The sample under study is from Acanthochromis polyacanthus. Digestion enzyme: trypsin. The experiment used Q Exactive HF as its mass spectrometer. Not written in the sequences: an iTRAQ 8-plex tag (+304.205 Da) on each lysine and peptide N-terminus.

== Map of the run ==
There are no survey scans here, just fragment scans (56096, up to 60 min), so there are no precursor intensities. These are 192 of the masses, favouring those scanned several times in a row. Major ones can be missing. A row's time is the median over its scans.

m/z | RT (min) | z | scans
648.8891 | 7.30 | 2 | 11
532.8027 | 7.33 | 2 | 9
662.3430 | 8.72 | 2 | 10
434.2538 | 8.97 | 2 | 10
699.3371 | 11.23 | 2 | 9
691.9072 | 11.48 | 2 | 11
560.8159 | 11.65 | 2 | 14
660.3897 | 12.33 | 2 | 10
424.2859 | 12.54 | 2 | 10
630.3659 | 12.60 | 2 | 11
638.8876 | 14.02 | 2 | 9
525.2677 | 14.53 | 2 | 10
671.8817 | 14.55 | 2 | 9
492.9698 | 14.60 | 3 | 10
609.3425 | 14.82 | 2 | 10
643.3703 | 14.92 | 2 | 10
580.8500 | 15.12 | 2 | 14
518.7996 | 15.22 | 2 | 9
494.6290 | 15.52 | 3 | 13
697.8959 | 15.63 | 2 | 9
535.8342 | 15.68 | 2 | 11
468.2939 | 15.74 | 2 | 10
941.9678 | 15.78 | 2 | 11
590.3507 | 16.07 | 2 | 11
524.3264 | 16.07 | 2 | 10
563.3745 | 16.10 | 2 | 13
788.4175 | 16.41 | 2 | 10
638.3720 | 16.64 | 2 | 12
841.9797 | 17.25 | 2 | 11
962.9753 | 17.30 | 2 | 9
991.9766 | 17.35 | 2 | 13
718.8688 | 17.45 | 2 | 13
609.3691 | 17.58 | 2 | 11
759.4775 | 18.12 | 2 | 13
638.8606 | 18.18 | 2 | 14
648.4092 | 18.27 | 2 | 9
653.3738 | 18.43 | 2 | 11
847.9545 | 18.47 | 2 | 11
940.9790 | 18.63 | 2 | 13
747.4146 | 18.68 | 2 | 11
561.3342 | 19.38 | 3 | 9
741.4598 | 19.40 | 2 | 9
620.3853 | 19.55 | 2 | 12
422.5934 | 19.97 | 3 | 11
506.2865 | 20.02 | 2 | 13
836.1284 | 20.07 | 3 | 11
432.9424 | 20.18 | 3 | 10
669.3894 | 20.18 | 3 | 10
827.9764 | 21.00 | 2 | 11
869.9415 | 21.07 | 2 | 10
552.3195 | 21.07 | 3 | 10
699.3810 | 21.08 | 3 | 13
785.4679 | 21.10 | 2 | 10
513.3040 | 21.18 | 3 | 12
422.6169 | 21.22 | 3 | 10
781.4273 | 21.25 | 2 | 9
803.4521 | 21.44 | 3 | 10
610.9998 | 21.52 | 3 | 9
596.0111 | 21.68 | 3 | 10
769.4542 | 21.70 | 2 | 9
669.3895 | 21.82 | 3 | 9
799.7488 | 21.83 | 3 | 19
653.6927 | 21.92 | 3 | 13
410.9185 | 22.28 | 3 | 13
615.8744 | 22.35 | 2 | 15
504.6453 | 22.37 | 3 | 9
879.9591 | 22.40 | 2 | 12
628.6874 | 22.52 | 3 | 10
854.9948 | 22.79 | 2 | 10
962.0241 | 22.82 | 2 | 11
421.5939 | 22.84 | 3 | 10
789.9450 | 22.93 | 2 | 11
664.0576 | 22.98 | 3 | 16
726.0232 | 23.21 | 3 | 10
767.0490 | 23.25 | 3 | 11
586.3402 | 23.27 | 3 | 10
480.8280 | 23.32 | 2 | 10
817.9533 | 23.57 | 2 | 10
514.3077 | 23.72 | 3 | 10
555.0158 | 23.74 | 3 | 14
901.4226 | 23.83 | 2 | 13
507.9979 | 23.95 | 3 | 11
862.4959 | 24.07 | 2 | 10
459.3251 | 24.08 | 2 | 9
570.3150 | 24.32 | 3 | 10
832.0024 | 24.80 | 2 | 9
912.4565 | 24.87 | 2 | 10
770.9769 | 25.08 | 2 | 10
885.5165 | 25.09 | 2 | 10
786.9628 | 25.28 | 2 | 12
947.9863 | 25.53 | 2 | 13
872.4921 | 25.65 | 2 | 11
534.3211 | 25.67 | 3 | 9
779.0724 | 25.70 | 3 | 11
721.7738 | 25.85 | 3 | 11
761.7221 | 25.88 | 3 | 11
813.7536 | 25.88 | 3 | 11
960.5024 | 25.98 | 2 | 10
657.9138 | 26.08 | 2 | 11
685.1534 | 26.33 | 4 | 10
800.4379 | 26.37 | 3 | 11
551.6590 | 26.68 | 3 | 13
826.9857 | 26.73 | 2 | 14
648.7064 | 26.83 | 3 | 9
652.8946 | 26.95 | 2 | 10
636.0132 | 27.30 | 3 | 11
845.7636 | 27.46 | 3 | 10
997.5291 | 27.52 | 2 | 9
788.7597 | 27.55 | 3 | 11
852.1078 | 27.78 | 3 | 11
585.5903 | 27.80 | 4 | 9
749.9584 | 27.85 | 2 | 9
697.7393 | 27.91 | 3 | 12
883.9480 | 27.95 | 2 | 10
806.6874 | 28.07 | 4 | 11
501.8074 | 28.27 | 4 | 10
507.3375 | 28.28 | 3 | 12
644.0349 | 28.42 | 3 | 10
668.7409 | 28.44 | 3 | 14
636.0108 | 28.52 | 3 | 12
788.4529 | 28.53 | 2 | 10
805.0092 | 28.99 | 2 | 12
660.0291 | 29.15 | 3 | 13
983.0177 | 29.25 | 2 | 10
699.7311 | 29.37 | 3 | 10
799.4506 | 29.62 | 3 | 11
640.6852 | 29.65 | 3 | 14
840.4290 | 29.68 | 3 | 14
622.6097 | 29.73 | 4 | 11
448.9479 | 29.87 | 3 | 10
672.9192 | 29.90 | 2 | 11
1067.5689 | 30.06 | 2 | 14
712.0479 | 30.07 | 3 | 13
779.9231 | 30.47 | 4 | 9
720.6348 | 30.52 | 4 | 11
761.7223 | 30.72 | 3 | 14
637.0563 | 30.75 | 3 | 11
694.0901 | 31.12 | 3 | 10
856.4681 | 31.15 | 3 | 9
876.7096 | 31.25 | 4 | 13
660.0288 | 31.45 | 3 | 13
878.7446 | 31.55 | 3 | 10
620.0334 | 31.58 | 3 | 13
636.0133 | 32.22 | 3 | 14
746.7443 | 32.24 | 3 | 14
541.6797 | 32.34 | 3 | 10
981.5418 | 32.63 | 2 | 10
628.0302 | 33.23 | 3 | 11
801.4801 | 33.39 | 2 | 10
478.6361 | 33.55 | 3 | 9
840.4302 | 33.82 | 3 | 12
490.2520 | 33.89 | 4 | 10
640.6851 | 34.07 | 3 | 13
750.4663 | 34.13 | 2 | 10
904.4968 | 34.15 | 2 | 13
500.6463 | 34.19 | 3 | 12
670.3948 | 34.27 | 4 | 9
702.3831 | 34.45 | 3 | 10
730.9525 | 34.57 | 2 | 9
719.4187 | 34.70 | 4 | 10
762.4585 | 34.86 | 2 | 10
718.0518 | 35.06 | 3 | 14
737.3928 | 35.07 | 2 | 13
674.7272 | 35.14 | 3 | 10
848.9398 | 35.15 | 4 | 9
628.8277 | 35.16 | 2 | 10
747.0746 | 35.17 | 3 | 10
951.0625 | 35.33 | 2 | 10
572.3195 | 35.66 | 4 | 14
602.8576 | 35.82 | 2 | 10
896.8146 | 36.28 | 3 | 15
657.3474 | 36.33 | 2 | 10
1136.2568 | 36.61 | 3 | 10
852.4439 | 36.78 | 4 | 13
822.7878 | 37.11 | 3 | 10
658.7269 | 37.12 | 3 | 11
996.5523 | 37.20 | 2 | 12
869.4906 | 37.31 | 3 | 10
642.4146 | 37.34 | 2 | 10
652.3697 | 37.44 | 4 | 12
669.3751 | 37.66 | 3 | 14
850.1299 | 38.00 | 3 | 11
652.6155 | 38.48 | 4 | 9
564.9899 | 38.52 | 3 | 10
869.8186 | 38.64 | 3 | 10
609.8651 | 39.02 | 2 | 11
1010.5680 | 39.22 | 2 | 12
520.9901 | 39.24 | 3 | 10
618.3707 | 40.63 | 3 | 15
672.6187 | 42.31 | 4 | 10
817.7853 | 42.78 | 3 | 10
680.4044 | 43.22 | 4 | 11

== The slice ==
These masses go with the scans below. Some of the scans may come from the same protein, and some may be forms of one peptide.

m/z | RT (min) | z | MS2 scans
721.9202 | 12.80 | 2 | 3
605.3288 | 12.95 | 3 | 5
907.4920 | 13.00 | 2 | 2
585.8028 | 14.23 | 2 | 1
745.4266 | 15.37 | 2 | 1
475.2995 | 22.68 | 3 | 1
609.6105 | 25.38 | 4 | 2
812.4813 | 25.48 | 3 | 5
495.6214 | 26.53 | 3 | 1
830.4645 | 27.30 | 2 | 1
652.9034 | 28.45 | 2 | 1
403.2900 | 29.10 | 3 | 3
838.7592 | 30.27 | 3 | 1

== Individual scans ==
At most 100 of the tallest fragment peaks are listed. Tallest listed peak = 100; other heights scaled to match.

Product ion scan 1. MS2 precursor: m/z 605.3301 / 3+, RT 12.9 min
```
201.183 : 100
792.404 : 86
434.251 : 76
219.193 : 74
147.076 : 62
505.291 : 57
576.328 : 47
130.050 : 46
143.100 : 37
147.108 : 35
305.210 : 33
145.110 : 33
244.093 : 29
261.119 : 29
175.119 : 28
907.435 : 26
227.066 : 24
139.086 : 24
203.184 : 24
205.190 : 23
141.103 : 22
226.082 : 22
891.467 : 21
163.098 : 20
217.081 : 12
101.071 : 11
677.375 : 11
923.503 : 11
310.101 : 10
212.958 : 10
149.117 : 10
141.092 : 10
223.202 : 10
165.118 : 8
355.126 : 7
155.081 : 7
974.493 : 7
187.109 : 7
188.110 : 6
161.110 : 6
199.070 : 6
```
Peak identities:
147.076 → y1 +Q
261.119 → y2 +N
923.503 → y5 +TKE
434.251 → b1 +E
505.291 → b2 +A
576.328 → b3 +A
677.375 → b4 +T
792.404 → b5 +D
891.467 → b6 +V
130.050 → y1-NH3
244.093 → y2-NH3
974.493 → b7-H2O
199.070 → TD-H2O internal
217.081 → TD internal
101.071 → imm Q
305.210 → whole tag
Best match: EAATDVTKENQ [firm, 99%]

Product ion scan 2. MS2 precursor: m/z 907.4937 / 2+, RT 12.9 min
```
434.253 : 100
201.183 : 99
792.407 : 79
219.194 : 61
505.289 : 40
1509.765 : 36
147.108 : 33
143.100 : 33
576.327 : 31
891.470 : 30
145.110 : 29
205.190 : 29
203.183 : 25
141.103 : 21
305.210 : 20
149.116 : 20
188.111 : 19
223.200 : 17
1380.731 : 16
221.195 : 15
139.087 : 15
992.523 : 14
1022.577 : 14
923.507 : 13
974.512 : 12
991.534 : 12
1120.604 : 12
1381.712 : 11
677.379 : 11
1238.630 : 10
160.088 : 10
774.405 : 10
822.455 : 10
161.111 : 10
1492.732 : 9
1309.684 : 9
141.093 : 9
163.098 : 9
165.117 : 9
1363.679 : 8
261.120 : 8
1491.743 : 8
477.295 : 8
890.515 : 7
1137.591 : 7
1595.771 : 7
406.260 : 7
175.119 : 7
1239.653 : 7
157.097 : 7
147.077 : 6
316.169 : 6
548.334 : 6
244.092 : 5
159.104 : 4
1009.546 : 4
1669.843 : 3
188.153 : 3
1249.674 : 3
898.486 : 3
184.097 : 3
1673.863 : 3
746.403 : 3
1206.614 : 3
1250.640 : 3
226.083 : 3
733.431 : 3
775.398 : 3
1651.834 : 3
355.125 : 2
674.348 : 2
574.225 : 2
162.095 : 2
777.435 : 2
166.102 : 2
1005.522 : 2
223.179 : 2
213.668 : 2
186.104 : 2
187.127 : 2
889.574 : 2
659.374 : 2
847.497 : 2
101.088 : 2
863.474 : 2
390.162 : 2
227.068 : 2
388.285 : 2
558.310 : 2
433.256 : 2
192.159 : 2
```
Same neutral mass as scan 1, in a different charge state and at about the same time. Recurring here: scan 1's b2, b3, b4, b5, b6, y1, y2 and y5.
Peak identities:
147.077 → y1 +Q
261.120 → y2 +N
390.162 → y3 +E
822.455 → y4 +K
923.507 → y5 +T
1022.577 → y6 +V
1137.591 → y7 +D
1238.630 → y8 +T
1309.684 → y9 +A
1380.731 → y10 +A
434.253 → b1 +E
505.289 → b2 +A
576.327 → b3 +A
677.379 → b4 +T
792.407 → b5 +D
891.470 → b6 +V
992.523 → b7 +T
777.435 → b9 2+ +KE
244.092 → y2-NH3
1363.679 → y10-NH3
558.310 → b3-H2O
659.374 → b4-H2O
774.405 → b5-H2O
974.512 → b7-H2O
406.260 → a1
477.295 → a2
548.334 → a3
863.474 → a6
898.486 → precursor-H2O 2+
305.210 → whole tag
Best match: EAATDVTKENQ [firm, 99%]

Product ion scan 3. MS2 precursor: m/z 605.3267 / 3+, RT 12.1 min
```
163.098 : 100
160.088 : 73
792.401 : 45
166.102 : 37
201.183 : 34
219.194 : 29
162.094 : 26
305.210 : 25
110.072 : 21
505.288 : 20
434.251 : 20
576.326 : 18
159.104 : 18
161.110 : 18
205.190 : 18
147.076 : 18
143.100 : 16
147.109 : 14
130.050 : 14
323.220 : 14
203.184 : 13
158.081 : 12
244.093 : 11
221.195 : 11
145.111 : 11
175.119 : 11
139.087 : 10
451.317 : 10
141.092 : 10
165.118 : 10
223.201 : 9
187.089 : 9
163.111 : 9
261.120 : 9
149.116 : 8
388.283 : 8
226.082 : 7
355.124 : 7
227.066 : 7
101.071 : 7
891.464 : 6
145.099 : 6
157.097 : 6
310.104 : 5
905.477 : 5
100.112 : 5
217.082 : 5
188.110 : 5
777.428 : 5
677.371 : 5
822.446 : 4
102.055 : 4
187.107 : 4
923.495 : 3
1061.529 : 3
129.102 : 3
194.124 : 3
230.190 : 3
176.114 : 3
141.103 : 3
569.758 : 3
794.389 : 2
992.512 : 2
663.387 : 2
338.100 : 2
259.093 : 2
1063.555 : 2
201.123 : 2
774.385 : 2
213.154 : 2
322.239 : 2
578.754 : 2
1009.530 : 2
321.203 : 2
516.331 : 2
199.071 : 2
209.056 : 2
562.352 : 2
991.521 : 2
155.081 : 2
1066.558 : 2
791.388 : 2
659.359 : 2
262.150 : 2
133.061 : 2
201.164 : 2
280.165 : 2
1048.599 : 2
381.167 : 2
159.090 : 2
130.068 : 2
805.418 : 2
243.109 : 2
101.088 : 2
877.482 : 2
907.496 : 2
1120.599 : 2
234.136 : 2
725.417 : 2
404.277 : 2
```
The same precursor as scan 1. The peaks in common include that scan's b2, b3, b4, b5, b6, y1, y2 and y5.
Peak identities:
147.076 → y1 +Q
261.120 → y2 +N
822.446 → y4 +KE
923.495 → y5 +T
434.251 → b1 +E
505.288 → b2 +A
576.326 → b3 +A
677.371 → b4 +T
792.401 → b5 +D
891.464 → b6 +V
992.512 → b7 +T
777.428 → b9 2+ +KE
130.050 → y1-NH3
243.109 → y2-H2O
244.093 → y2-NH3
805.418 → y4-NH3
905.477 → y5-H2O
659.359 → b4-H2O
774.385 → b5-H2O
663.387 → TKE internal
101.071 → imm Q
102.055 → imm E
305.210 → whole tag
Best match: EAATDVTKENQ [firm, 99%]

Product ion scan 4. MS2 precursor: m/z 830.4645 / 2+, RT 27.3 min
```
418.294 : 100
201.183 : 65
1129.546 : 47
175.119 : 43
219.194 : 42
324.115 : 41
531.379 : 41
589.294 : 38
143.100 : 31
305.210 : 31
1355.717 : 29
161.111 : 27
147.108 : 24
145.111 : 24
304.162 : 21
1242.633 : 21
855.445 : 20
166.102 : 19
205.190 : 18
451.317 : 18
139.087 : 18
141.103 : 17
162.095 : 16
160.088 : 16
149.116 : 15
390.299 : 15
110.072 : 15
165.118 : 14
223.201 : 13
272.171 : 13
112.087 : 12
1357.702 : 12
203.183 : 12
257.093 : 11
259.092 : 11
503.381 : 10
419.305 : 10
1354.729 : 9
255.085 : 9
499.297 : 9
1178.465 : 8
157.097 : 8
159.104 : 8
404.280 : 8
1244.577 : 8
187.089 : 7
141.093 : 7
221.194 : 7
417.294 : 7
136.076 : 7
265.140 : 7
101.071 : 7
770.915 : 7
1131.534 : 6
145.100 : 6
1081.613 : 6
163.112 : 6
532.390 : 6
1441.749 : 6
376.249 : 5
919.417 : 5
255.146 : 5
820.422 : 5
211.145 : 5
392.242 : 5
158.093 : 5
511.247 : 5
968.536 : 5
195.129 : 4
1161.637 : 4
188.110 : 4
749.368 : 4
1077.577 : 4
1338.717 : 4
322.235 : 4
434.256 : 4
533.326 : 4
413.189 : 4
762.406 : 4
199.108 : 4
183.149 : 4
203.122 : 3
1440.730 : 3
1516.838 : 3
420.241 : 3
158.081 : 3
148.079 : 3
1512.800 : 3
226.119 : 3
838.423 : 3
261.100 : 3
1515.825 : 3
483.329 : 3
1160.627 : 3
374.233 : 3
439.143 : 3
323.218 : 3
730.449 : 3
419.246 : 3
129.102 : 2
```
Peak identities:
175.119 → y1 +R
304.162 → y2 +E
589.294 → y5 +GVE
919.417 → y8 +SQD
1129.546 → y10 +PL
1242.633 → y11 +L
418.294 → b1 +L
531.379 → b2 +L
158.093 → y1-NH3
390.299 → a1
503.381 → a2
101.071 → imm Q
112.087 → imm R-NH3
305.210 → whole tag
Best match: LLPLSQDGVEER [firm, 99%]

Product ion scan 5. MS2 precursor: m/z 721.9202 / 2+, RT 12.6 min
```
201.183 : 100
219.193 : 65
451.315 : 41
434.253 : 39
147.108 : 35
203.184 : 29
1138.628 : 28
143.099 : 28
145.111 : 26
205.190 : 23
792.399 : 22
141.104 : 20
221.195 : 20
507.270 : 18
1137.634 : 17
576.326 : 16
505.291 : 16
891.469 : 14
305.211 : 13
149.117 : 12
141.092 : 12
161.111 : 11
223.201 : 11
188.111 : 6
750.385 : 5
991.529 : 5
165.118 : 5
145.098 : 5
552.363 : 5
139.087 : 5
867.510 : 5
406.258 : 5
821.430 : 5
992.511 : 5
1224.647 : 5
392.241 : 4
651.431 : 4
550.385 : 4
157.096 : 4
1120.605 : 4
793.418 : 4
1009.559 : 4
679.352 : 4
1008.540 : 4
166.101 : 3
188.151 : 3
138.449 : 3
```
Against scan 3, the neutral mass is about 371.13 Da lighter. Shared peaks include that scan's b1, b2, b3, b5, b6 and b7. Moved by the same mass: that scan's y4 to 451.315 (y1 here), y5 to 552.363 (y2 here).
Peak identities:
451.315 → y1 +K
552.363 → y2 +T
651.431 → y3 +V
867.510 → y5 +TD
434.253 → b1 +E
505.291 → b2 +A
576.326 → b3 +A
792.399 → b5 +TD
891.469 → b6 +V
992.511 → b7 +T
406.258 → a1
305.211 → whole tag
Best match: EAATDVTK [firm, 99%]
Apparently also in the isolation window: SDTAAAAVK, 2+, precursor 721.42. Ions: b2 507.270, y2 550.385, b4 679.352, b5 750.385, b6 821.430, b8 991.529

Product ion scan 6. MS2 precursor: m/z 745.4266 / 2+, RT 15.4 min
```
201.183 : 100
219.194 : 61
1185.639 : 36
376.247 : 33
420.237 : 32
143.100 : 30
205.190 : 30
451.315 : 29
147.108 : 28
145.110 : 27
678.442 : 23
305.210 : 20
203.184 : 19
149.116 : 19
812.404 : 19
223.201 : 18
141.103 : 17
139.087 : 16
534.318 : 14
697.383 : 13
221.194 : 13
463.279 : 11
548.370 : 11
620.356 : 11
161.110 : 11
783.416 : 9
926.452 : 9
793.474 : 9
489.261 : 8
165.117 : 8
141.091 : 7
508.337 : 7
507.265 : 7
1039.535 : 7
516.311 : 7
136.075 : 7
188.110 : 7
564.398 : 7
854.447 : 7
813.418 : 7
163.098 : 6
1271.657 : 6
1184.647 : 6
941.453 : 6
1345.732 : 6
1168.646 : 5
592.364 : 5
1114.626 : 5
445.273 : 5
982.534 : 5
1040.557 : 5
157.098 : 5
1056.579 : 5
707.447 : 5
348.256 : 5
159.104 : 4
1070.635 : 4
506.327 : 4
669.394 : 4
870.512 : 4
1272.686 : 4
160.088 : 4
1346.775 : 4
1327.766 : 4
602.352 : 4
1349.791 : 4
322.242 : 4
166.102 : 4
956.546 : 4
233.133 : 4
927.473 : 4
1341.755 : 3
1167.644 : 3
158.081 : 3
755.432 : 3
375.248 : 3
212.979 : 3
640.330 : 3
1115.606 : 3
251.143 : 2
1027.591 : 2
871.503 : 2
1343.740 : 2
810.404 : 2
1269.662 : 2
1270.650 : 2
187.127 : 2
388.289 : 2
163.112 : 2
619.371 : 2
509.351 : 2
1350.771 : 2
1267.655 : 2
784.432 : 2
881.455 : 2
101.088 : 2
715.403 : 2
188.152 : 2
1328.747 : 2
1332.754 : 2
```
Peak identities:
451.315 → y1 +K
508.337 → y2 +G
707.447 → y4 +AQ
870.512 → y5 +Y
1070.635 → y7 +SL
420.237 → b1 +D
507.265 → b2 +S
620.356 → b3 +L
783.416 → b4 +Y
854.447 → b5 +A
982.534 → b6 +Q
1039.535 → b7 +G
619.371 → y3-NH3
489.261 → b2-H2O
602.352 → b3-H2O
592.364 → a3
136.075 → imm Y
305.210 → whole tag
Best match: DSLYAQGK [firm, 99%]

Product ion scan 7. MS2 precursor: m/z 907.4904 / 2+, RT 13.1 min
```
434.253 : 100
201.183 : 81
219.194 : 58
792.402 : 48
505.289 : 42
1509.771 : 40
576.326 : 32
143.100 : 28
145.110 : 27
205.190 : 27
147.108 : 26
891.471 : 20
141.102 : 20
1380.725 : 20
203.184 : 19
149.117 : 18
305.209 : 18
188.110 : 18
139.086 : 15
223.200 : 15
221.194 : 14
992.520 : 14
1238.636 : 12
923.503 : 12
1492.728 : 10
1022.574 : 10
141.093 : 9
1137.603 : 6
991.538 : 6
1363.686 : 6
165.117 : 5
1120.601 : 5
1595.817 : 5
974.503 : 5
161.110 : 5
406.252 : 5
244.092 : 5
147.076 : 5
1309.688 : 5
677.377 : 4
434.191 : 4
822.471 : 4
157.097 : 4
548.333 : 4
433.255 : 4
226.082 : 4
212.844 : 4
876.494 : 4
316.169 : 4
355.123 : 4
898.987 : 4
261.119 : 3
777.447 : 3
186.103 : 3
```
Same neutral mass as scan 1, in a different charge state and at about the same time. Recurring here: that scan's b2, b3, b4, b5, b6, y1, y2 and y5.
Peak identities:
147.076 → y1 +Q
261.119 → y2 +N
923.503 → y5 +TKE
1022.574 → y6 +V
1137.603 → y7 +D
1309.688 → y9 +AT
1380.725 → y10 +A
434.253 → b1 +E
505.289 → b2 +A
576.326 → b3 +A
677.377 → b4 +T
792.402 → b5 +D
891.471 → b6 +V
992.520 → b7 +T
244.092 → y2-NH3
1363.686 → y10-NH3
974.503 → b7-H2O
548.333 → a3
305.209 → whole tag
Best match: EAATDVTKENQ [firm, 99%]

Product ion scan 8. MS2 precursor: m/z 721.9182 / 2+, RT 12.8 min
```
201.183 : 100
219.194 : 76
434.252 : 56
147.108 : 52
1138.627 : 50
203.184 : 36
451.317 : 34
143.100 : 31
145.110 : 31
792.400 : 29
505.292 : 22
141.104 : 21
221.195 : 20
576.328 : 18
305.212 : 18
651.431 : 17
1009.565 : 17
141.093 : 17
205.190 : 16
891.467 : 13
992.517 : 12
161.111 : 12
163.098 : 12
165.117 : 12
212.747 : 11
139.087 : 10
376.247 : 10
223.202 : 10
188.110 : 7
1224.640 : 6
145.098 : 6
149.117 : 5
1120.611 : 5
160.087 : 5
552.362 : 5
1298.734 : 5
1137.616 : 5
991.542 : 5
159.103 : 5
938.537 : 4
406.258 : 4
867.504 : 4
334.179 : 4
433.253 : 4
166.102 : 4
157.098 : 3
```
The same precursor as scan 5 and at about the same time. Shared peaks include that scan's b3, b5, b6, b7, y1, y2, y3 and y5.
Peak identities:
451.317 → y1 +K
552.362 → y2 +T
651.431 → y3 +V
867.504 → y5 +TD
938.537 → y6 +A
1009.565 → y7 +A
434.252 → b1 +E
505.292 → b2 +A
576.328 → b3 +A
792.400 → b5 +TD
891.467 → b6 +V
992.517 → b7 +T
406.258 → a1
305.212 → whole tag
Best match: EAATDVTK [firm, 99%]

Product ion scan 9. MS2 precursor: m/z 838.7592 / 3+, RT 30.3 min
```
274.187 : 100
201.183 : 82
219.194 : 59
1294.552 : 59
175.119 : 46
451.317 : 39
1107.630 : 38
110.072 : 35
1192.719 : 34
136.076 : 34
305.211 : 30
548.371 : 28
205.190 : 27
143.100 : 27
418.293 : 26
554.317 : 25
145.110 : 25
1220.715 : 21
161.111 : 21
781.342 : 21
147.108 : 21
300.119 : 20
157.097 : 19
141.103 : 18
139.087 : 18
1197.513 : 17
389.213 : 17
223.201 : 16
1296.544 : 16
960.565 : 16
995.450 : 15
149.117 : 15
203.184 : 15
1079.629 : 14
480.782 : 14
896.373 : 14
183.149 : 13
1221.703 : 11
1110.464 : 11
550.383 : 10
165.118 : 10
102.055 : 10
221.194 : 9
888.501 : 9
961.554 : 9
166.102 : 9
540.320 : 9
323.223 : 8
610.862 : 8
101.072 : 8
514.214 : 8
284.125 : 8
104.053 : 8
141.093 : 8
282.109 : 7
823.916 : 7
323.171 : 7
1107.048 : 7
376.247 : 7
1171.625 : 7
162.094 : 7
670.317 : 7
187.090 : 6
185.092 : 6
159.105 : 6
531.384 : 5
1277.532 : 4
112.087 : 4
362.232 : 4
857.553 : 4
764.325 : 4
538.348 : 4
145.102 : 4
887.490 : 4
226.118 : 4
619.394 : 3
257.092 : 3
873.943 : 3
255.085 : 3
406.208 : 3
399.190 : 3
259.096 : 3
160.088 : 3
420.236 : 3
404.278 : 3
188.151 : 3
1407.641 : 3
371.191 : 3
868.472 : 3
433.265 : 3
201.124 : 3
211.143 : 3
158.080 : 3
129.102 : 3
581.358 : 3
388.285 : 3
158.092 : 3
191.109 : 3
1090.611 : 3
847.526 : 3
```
Peak identities:
175.119 → y1 +R
274.187 → y2 +V
389.213 → y3 +D
781.342 → y6 +NYD
896.373 → y7 +D
995.450 → y8 +V
1110.464 → y9 +D
1197.513 → y10 +S
1294.552 → y11 +P
1407.641 → y12 +I
362.232 → b1 +G
960.565 → b6
480.782 → b6 2+
1107.630 → b7 +F
554.317 → b7 2+
1220.715 → b8 +I
610.862 → b8 2+
158.092 → y1-NH3
764.325 → y6-NH3
1277.532 → y11-NH3
1090.611 → b7-NH3
1079.629 → a7
1192.719 → a8
282.109 → PSD-H2O internal
300.119 → PSD internal
399.190 → PSDV internal
514.214 → PSDVD internal
104.053 → imm M
112.087 → imm R-NH3
136.076 → imm Y
305.211 → whole tag
Best match: GRPITMFIPSDVDNYDDVR [firm, 99%]

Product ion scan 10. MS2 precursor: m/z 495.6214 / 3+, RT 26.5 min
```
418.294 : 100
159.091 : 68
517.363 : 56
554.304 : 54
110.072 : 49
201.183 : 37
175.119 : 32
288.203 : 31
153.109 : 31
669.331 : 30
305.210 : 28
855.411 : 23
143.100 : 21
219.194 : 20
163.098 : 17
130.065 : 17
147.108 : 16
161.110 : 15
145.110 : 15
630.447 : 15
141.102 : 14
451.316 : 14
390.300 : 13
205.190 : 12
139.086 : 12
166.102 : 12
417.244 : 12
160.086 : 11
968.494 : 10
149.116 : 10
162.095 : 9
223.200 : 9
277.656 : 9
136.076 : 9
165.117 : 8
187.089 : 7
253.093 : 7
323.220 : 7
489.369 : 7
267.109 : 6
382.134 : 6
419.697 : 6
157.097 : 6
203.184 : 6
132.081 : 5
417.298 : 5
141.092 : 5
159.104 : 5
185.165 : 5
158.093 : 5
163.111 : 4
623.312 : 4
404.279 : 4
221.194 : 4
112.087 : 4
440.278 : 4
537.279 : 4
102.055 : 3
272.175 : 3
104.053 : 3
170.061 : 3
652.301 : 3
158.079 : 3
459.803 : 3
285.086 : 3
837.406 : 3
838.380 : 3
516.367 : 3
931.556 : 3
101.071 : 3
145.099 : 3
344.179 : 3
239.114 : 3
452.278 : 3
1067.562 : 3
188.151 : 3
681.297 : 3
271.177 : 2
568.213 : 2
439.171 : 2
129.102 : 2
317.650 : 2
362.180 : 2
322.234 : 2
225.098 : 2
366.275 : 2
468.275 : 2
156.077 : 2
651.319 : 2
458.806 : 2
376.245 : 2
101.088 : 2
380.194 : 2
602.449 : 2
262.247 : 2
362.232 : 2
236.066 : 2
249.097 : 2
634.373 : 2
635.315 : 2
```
Peak identities:
175.119 → y1 +R
288.203 → y2 +L
417.244 → y3 +E
554.304 → y4 +H
277.656 → y4 2+
669.331 → y5 +D
855.411 → y6 +W
968.494 → y7 +L
1067.562 → y8 +V
418.294 → b1 +I
517.363 → b2 +V
630.447 → b3 +L
931.556 → b5 +WD
158.093 → y1-NH3
271.177 → y2-NH3
537.279 → y4-NH3
651.319 → y5-H2O
652.301 → y5-NH3
837.406 → y6-H2O
838.380 → y6-NH3
419.697 → y6-NH3 2+
390.300 → a1
489.369 → a2
602.449 → a3
225.098 → DH-CO internal
239.114 → HE-CO internal
249.097 → HE-H2O internal
253.093 → DH internal
267.109 → HE internal
362.180 → HEL-H2O internal
380.194 → HEL internal
382.134 → DHE internal
439.171 → WDH internal
568.213 → WDHE internal
102.055 → imm E
110.072 → imm H
112.087 → imm R-NH3
159.091 → imm W
305.210 → whole tag
Best match: IVLWDHELR [firm, 99%]

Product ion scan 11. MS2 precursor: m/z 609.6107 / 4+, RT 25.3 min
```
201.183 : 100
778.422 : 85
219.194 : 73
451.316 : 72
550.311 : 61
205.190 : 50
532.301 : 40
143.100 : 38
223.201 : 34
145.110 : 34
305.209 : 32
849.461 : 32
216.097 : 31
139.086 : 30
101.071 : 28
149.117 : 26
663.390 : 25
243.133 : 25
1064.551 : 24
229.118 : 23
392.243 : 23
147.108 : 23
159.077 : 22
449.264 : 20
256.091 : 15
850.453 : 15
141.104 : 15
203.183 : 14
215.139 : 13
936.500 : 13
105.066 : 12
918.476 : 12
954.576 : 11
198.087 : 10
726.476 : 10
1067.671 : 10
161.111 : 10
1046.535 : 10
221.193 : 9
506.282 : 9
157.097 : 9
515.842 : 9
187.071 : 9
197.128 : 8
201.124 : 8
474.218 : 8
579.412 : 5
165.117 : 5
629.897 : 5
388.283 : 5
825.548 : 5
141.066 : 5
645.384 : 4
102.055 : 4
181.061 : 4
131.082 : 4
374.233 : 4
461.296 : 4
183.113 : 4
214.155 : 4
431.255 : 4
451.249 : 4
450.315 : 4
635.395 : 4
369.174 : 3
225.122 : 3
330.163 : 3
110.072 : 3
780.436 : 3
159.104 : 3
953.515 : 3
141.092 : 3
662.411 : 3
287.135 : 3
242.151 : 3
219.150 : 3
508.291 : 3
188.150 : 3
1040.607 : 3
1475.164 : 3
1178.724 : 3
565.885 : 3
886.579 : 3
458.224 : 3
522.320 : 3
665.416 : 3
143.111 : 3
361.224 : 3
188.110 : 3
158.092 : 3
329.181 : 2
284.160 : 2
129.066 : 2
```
Peak identities:
451.316 → y1 +K
515.842 → y3 2+ +FK
629.897 → y5 2+ +EV
392.243 → b1 +S
449.264 → b2 +G
550.311 → b3 +T
663.390 → b4 +L
778.422 → b5 +D
849.461 → b6 +A
936.500 → b7 +S
1064.551 → b8 +Q
431.255 → b2-H2O
532.301 → b3-H2O
645.384 → b4-H2O
918.476 → b7-H2O
1046.535 → b8-H2O
522.320 → a3
287.135 → ASQ internal
329.181 → SQL internal
330.163 → TLD internal
458.224 → SQLE internal
101.071 → imm Q
102.055 → imm E
305.209 → whole tag
Best match: SGTLDASQLEVFKK [firm, 99%]

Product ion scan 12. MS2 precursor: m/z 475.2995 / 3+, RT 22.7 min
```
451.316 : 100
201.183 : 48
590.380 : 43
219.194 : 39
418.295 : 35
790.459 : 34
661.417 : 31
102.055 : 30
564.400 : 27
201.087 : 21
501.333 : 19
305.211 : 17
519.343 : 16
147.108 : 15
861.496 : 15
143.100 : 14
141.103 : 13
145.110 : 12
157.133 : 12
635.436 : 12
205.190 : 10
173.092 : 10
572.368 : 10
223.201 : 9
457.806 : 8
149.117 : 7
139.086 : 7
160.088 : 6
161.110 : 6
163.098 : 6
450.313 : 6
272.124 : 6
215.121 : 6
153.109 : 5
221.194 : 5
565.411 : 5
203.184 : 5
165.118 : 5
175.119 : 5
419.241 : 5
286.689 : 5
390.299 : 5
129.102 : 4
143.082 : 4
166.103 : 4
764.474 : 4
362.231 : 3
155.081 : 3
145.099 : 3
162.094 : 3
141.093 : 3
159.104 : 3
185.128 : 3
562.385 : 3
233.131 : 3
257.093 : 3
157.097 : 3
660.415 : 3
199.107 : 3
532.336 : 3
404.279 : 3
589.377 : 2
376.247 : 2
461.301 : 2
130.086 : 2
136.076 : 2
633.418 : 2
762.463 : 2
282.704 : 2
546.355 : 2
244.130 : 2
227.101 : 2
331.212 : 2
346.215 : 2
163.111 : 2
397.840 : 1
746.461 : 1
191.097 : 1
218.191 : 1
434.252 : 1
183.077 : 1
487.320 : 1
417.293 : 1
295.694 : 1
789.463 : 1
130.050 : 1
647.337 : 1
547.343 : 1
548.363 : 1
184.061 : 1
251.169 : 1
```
Peak identities:
451.316 → y1 +K
564.400 → y2 +L
282.704 → y2 2+
635.436 → y3 +A
764.474 → y4 +E
418.295 → b1 +L
660.415 → b3 +LE
789.463 → b4 +E
746.461 → y4-H2O
390.299 → a1
102.055 → imm E
305.211 → whole tag
Best match: LLEEALK [good, 90%]

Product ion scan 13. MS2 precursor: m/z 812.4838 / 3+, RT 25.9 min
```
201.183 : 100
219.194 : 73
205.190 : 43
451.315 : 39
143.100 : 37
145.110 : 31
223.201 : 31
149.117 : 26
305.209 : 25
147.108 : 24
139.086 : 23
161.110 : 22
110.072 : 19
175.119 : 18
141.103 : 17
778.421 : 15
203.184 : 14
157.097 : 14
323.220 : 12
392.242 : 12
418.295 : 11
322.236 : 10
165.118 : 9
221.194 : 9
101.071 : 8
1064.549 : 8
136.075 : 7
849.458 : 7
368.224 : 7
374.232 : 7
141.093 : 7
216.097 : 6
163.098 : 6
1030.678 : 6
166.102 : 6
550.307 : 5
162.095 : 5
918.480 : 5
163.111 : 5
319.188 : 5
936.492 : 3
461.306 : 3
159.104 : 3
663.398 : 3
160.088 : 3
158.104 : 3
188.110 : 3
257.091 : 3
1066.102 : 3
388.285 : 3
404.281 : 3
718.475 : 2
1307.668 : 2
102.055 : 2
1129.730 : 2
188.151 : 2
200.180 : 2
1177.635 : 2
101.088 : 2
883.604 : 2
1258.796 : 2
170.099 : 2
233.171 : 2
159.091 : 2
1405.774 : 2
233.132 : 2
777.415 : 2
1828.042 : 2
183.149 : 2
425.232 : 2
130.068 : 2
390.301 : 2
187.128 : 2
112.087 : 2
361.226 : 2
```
The same neutral mass as scan 11, at another charge. Recurring here: that scan's b1, b3, b4, b5, b6, b7, b8 and y1.
Peak identities:
451.315 → y1 +K
883.604 → y2 +K
1030.678 → y3 +F
1258.796 → y5 +EV
392.242 → b1 +S
550.307 → b3 +GT
663.398 → b4 +L
778.421 → b5 +D
849.458 → b6 +A
936.492 → b7 +S
1064.549 → b8 +Q
1177.635 → b9 +L
918.480 → b7-H2O
101.071 → imm Q
102.055 → imm E
305.209 → whole tag
Best match: SGTLDASQLEVFKK [good, 90%]

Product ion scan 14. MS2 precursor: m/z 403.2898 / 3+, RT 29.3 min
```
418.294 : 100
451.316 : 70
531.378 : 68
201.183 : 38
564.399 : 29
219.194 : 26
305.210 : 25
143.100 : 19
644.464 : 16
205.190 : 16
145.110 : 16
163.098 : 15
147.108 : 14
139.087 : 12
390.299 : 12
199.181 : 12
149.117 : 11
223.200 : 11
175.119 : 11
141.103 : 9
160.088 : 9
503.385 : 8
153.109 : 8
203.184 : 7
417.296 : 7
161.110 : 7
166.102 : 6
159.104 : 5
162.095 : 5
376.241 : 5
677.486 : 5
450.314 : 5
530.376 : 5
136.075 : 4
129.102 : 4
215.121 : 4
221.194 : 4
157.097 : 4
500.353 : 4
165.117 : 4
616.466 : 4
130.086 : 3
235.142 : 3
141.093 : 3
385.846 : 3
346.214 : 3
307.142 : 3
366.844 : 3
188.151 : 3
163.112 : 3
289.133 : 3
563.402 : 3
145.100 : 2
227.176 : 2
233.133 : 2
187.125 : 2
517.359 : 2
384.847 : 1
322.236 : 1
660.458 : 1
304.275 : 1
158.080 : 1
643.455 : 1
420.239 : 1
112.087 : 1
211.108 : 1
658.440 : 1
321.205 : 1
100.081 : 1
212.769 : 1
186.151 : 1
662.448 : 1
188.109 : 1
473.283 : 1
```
Peak identities: nothing assigned
Best match: no reliable match

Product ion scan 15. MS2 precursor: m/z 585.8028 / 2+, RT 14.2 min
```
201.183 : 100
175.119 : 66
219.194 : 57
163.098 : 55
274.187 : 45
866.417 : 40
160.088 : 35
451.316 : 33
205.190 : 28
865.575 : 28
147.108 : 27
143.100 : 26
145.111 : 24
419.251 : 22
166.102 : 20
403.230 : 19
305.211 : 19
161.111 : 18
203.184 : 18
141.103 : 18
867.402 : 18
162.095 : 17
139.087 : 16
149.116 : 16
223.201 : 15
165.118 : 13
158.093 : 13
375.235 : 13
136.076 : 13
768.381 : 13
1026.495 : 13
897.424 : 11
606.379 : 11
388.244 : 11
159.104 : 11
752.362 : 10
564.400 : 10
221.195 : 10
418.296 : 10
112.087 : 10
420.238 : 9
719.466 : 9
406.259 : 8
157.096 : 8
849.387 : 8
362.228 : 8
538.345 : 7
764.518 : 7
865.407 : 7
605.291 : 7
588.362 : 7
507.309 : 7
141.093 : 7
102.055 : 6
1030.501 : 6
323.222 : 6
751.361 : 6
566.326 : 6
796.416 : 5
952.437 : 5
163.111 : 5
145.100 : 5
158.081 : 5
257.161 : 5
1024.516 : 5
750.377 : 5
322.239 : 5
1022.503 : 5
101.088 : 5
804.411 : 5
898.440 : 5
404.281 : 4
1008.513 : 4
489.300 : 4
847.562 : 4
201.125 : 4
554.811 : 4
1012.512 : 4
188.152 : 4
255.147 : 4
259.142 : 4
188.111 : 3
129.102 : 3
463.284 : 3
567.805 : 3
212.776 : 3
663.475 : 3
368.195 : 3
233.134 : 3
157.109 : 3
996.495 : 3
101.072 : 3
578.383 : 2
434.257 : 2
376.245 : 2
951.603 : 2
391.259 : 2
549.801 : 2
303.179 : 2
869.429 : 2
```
Peak identities:
175.119 → y1 +R
274.187 → y2 +V
403.230 → y3 +E
605.291 → y5 +SD
752.362 → y6 +F
419.251 → b1 +N
566.326 → b2 +F
768.381 → b4 +SD
897.424 → b5 +E
996.495 → b6 +V
157.109 → y1-H2O
158.093 → y1-NH3
257.161 → y2-NH3
750.377 → b4-H2O
751.361 → b4-NH3
391.259 → a1
869.429 → a5
102.055 → imm E
112.087 → imm R-NH3
305.211 → whole tag
Best match: NFSDEVR [firm, 99%]

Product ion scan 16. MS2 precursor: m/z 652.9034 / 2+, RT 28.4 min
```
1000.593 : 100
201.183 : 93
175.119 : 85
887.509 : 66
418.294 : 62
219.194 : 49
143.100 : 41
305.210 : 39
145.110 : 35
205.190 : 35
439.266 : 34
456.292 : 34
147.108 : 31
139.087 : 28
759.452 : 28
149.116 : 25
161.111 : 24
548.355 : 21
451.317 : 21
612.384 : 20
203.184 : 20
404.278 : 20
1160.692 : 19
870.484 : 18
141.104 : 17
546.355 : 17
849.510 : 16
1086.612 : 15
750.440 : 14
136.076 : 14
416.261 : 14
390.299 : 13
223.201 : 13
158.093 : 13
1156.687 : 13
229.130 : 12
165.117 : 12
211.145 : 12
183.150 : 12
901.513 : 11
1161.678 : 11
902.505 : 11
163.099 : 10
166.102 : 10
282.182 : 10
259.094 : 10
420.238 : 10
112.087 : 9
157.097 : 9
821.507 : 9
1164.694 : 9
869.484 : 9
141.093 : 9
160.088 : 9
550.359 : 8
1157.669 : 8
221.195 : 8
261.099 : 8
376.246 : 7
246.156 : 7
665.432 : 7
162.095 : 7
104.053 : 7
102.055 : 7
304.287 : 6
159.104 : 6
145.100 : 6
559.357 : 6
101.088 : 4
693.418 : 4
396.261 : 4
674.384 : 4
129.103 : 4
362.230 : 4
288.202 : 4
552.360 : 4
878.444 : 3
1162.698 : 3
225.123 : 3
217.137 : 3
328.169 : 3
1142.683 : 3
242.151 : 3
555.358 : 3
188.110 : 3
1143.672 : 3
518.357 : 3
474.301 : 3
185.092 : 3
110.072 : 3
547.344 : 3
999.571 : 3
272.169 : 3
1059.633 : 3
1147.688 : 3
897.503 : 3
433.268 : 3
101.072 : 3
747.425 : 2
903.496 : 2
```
Peak identities:
175.119 → y1 +R
246.156 → y2 +A
456.292 → y4 +PL
555.358 → y5 +V
612.384 → y6 +G
759.452 → y7 +F
887.509 → y8 +Q
418.294 → b1 +I
546.355 → b2 +Q
693.418 → b3 +F
750.440 → b4 +G
849.510 → b5 +V
1059.633 → b7 +PL
158.093 → y1-NH3
229.130 → y2-NH3
439.266 → y4-NH3
870.484 → y8-NH3
390.299 → a1
518.357 → a2
665.432 → a3
282.182 → PLA internal
101.072 → imm Q
112.087 → imm R-NH3
305.210 → whole tag
Best match: IQFGVPLAR [firm, 99%]

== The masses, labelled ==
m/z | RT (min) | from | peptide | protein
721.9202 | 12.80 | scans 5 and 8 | EAATDVTK | Apolipoprotein M (A0A3Q1FRD8)
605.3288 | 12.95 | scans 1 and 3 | EAATDVTKENQ | Apolipoprotein M (A0A3Q1FRD8)
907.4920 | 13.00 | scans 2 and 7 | EAATDVTKENQ | Apolipoprotein M (A0A3Q1FRD8)
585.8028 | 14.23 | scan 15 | NFSDEVR | Nuclear pore complex protein Nup93 (A0A3Q1G766)
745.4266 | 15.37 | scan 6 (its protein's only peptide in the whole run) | DSLYAQGK | 60S ribosomal protein L36a (A0A3Q1F012) (rests on one peptide)
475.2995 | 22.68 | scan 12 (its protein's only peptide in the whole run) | LLEEALK | Uncharacterized LOC110950642 (A0A3Q1EAI2) (rests on one peptide)
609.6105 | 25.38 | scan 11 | SGTLDASQLEVFKK | Apolipoprotein M (A0A3Q1FRD8)
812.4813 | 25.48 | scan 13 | SGTLDASQLEVFKK | Apolipoprotein M (A0A3Q1FRD8)
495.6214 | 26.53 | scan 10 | IVLWDHELR | EMAP like 4 (A0A3Q1GFE0)
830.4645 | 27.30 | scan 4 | LLPLSQDGVEER | Nuclear pore complex protein Nup93 (A0A3Q1G766)
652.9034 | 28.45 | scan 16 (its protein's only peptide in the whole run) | IQFGVPLAR | Glutaryl-CoA dehydrogenase, mitochondrial (A0A3Q1EVJ4) (rests on one peptide)
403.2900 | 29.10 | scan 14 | unassigned | -
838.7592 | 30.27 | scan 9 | GRPITMFIPSDVDNYDDVR | EMAP like 4 (A0A3Q1GFE0)

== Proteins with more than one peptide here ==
- Scans 1, 2, 3, 5, 7, 8, 11 and 13: 3 peptides of Apolipoprotein M (A0A3Q1FRD8). These scans cover residues 168-181 and 206-216 of its 216 residues.
- Scans 4 and 15: 2 peptides of Nuclear pore complex protein Nup93 (A0A3Q1G766). These scans cover residues 720-731 and 737-743 of its 820 residues.
- Scans 9 and 10: 2 peptides of EMAP like 4 (A0A3Q1GFE0). These scans cover residues 244-262 and 543-551 of its 982 residues.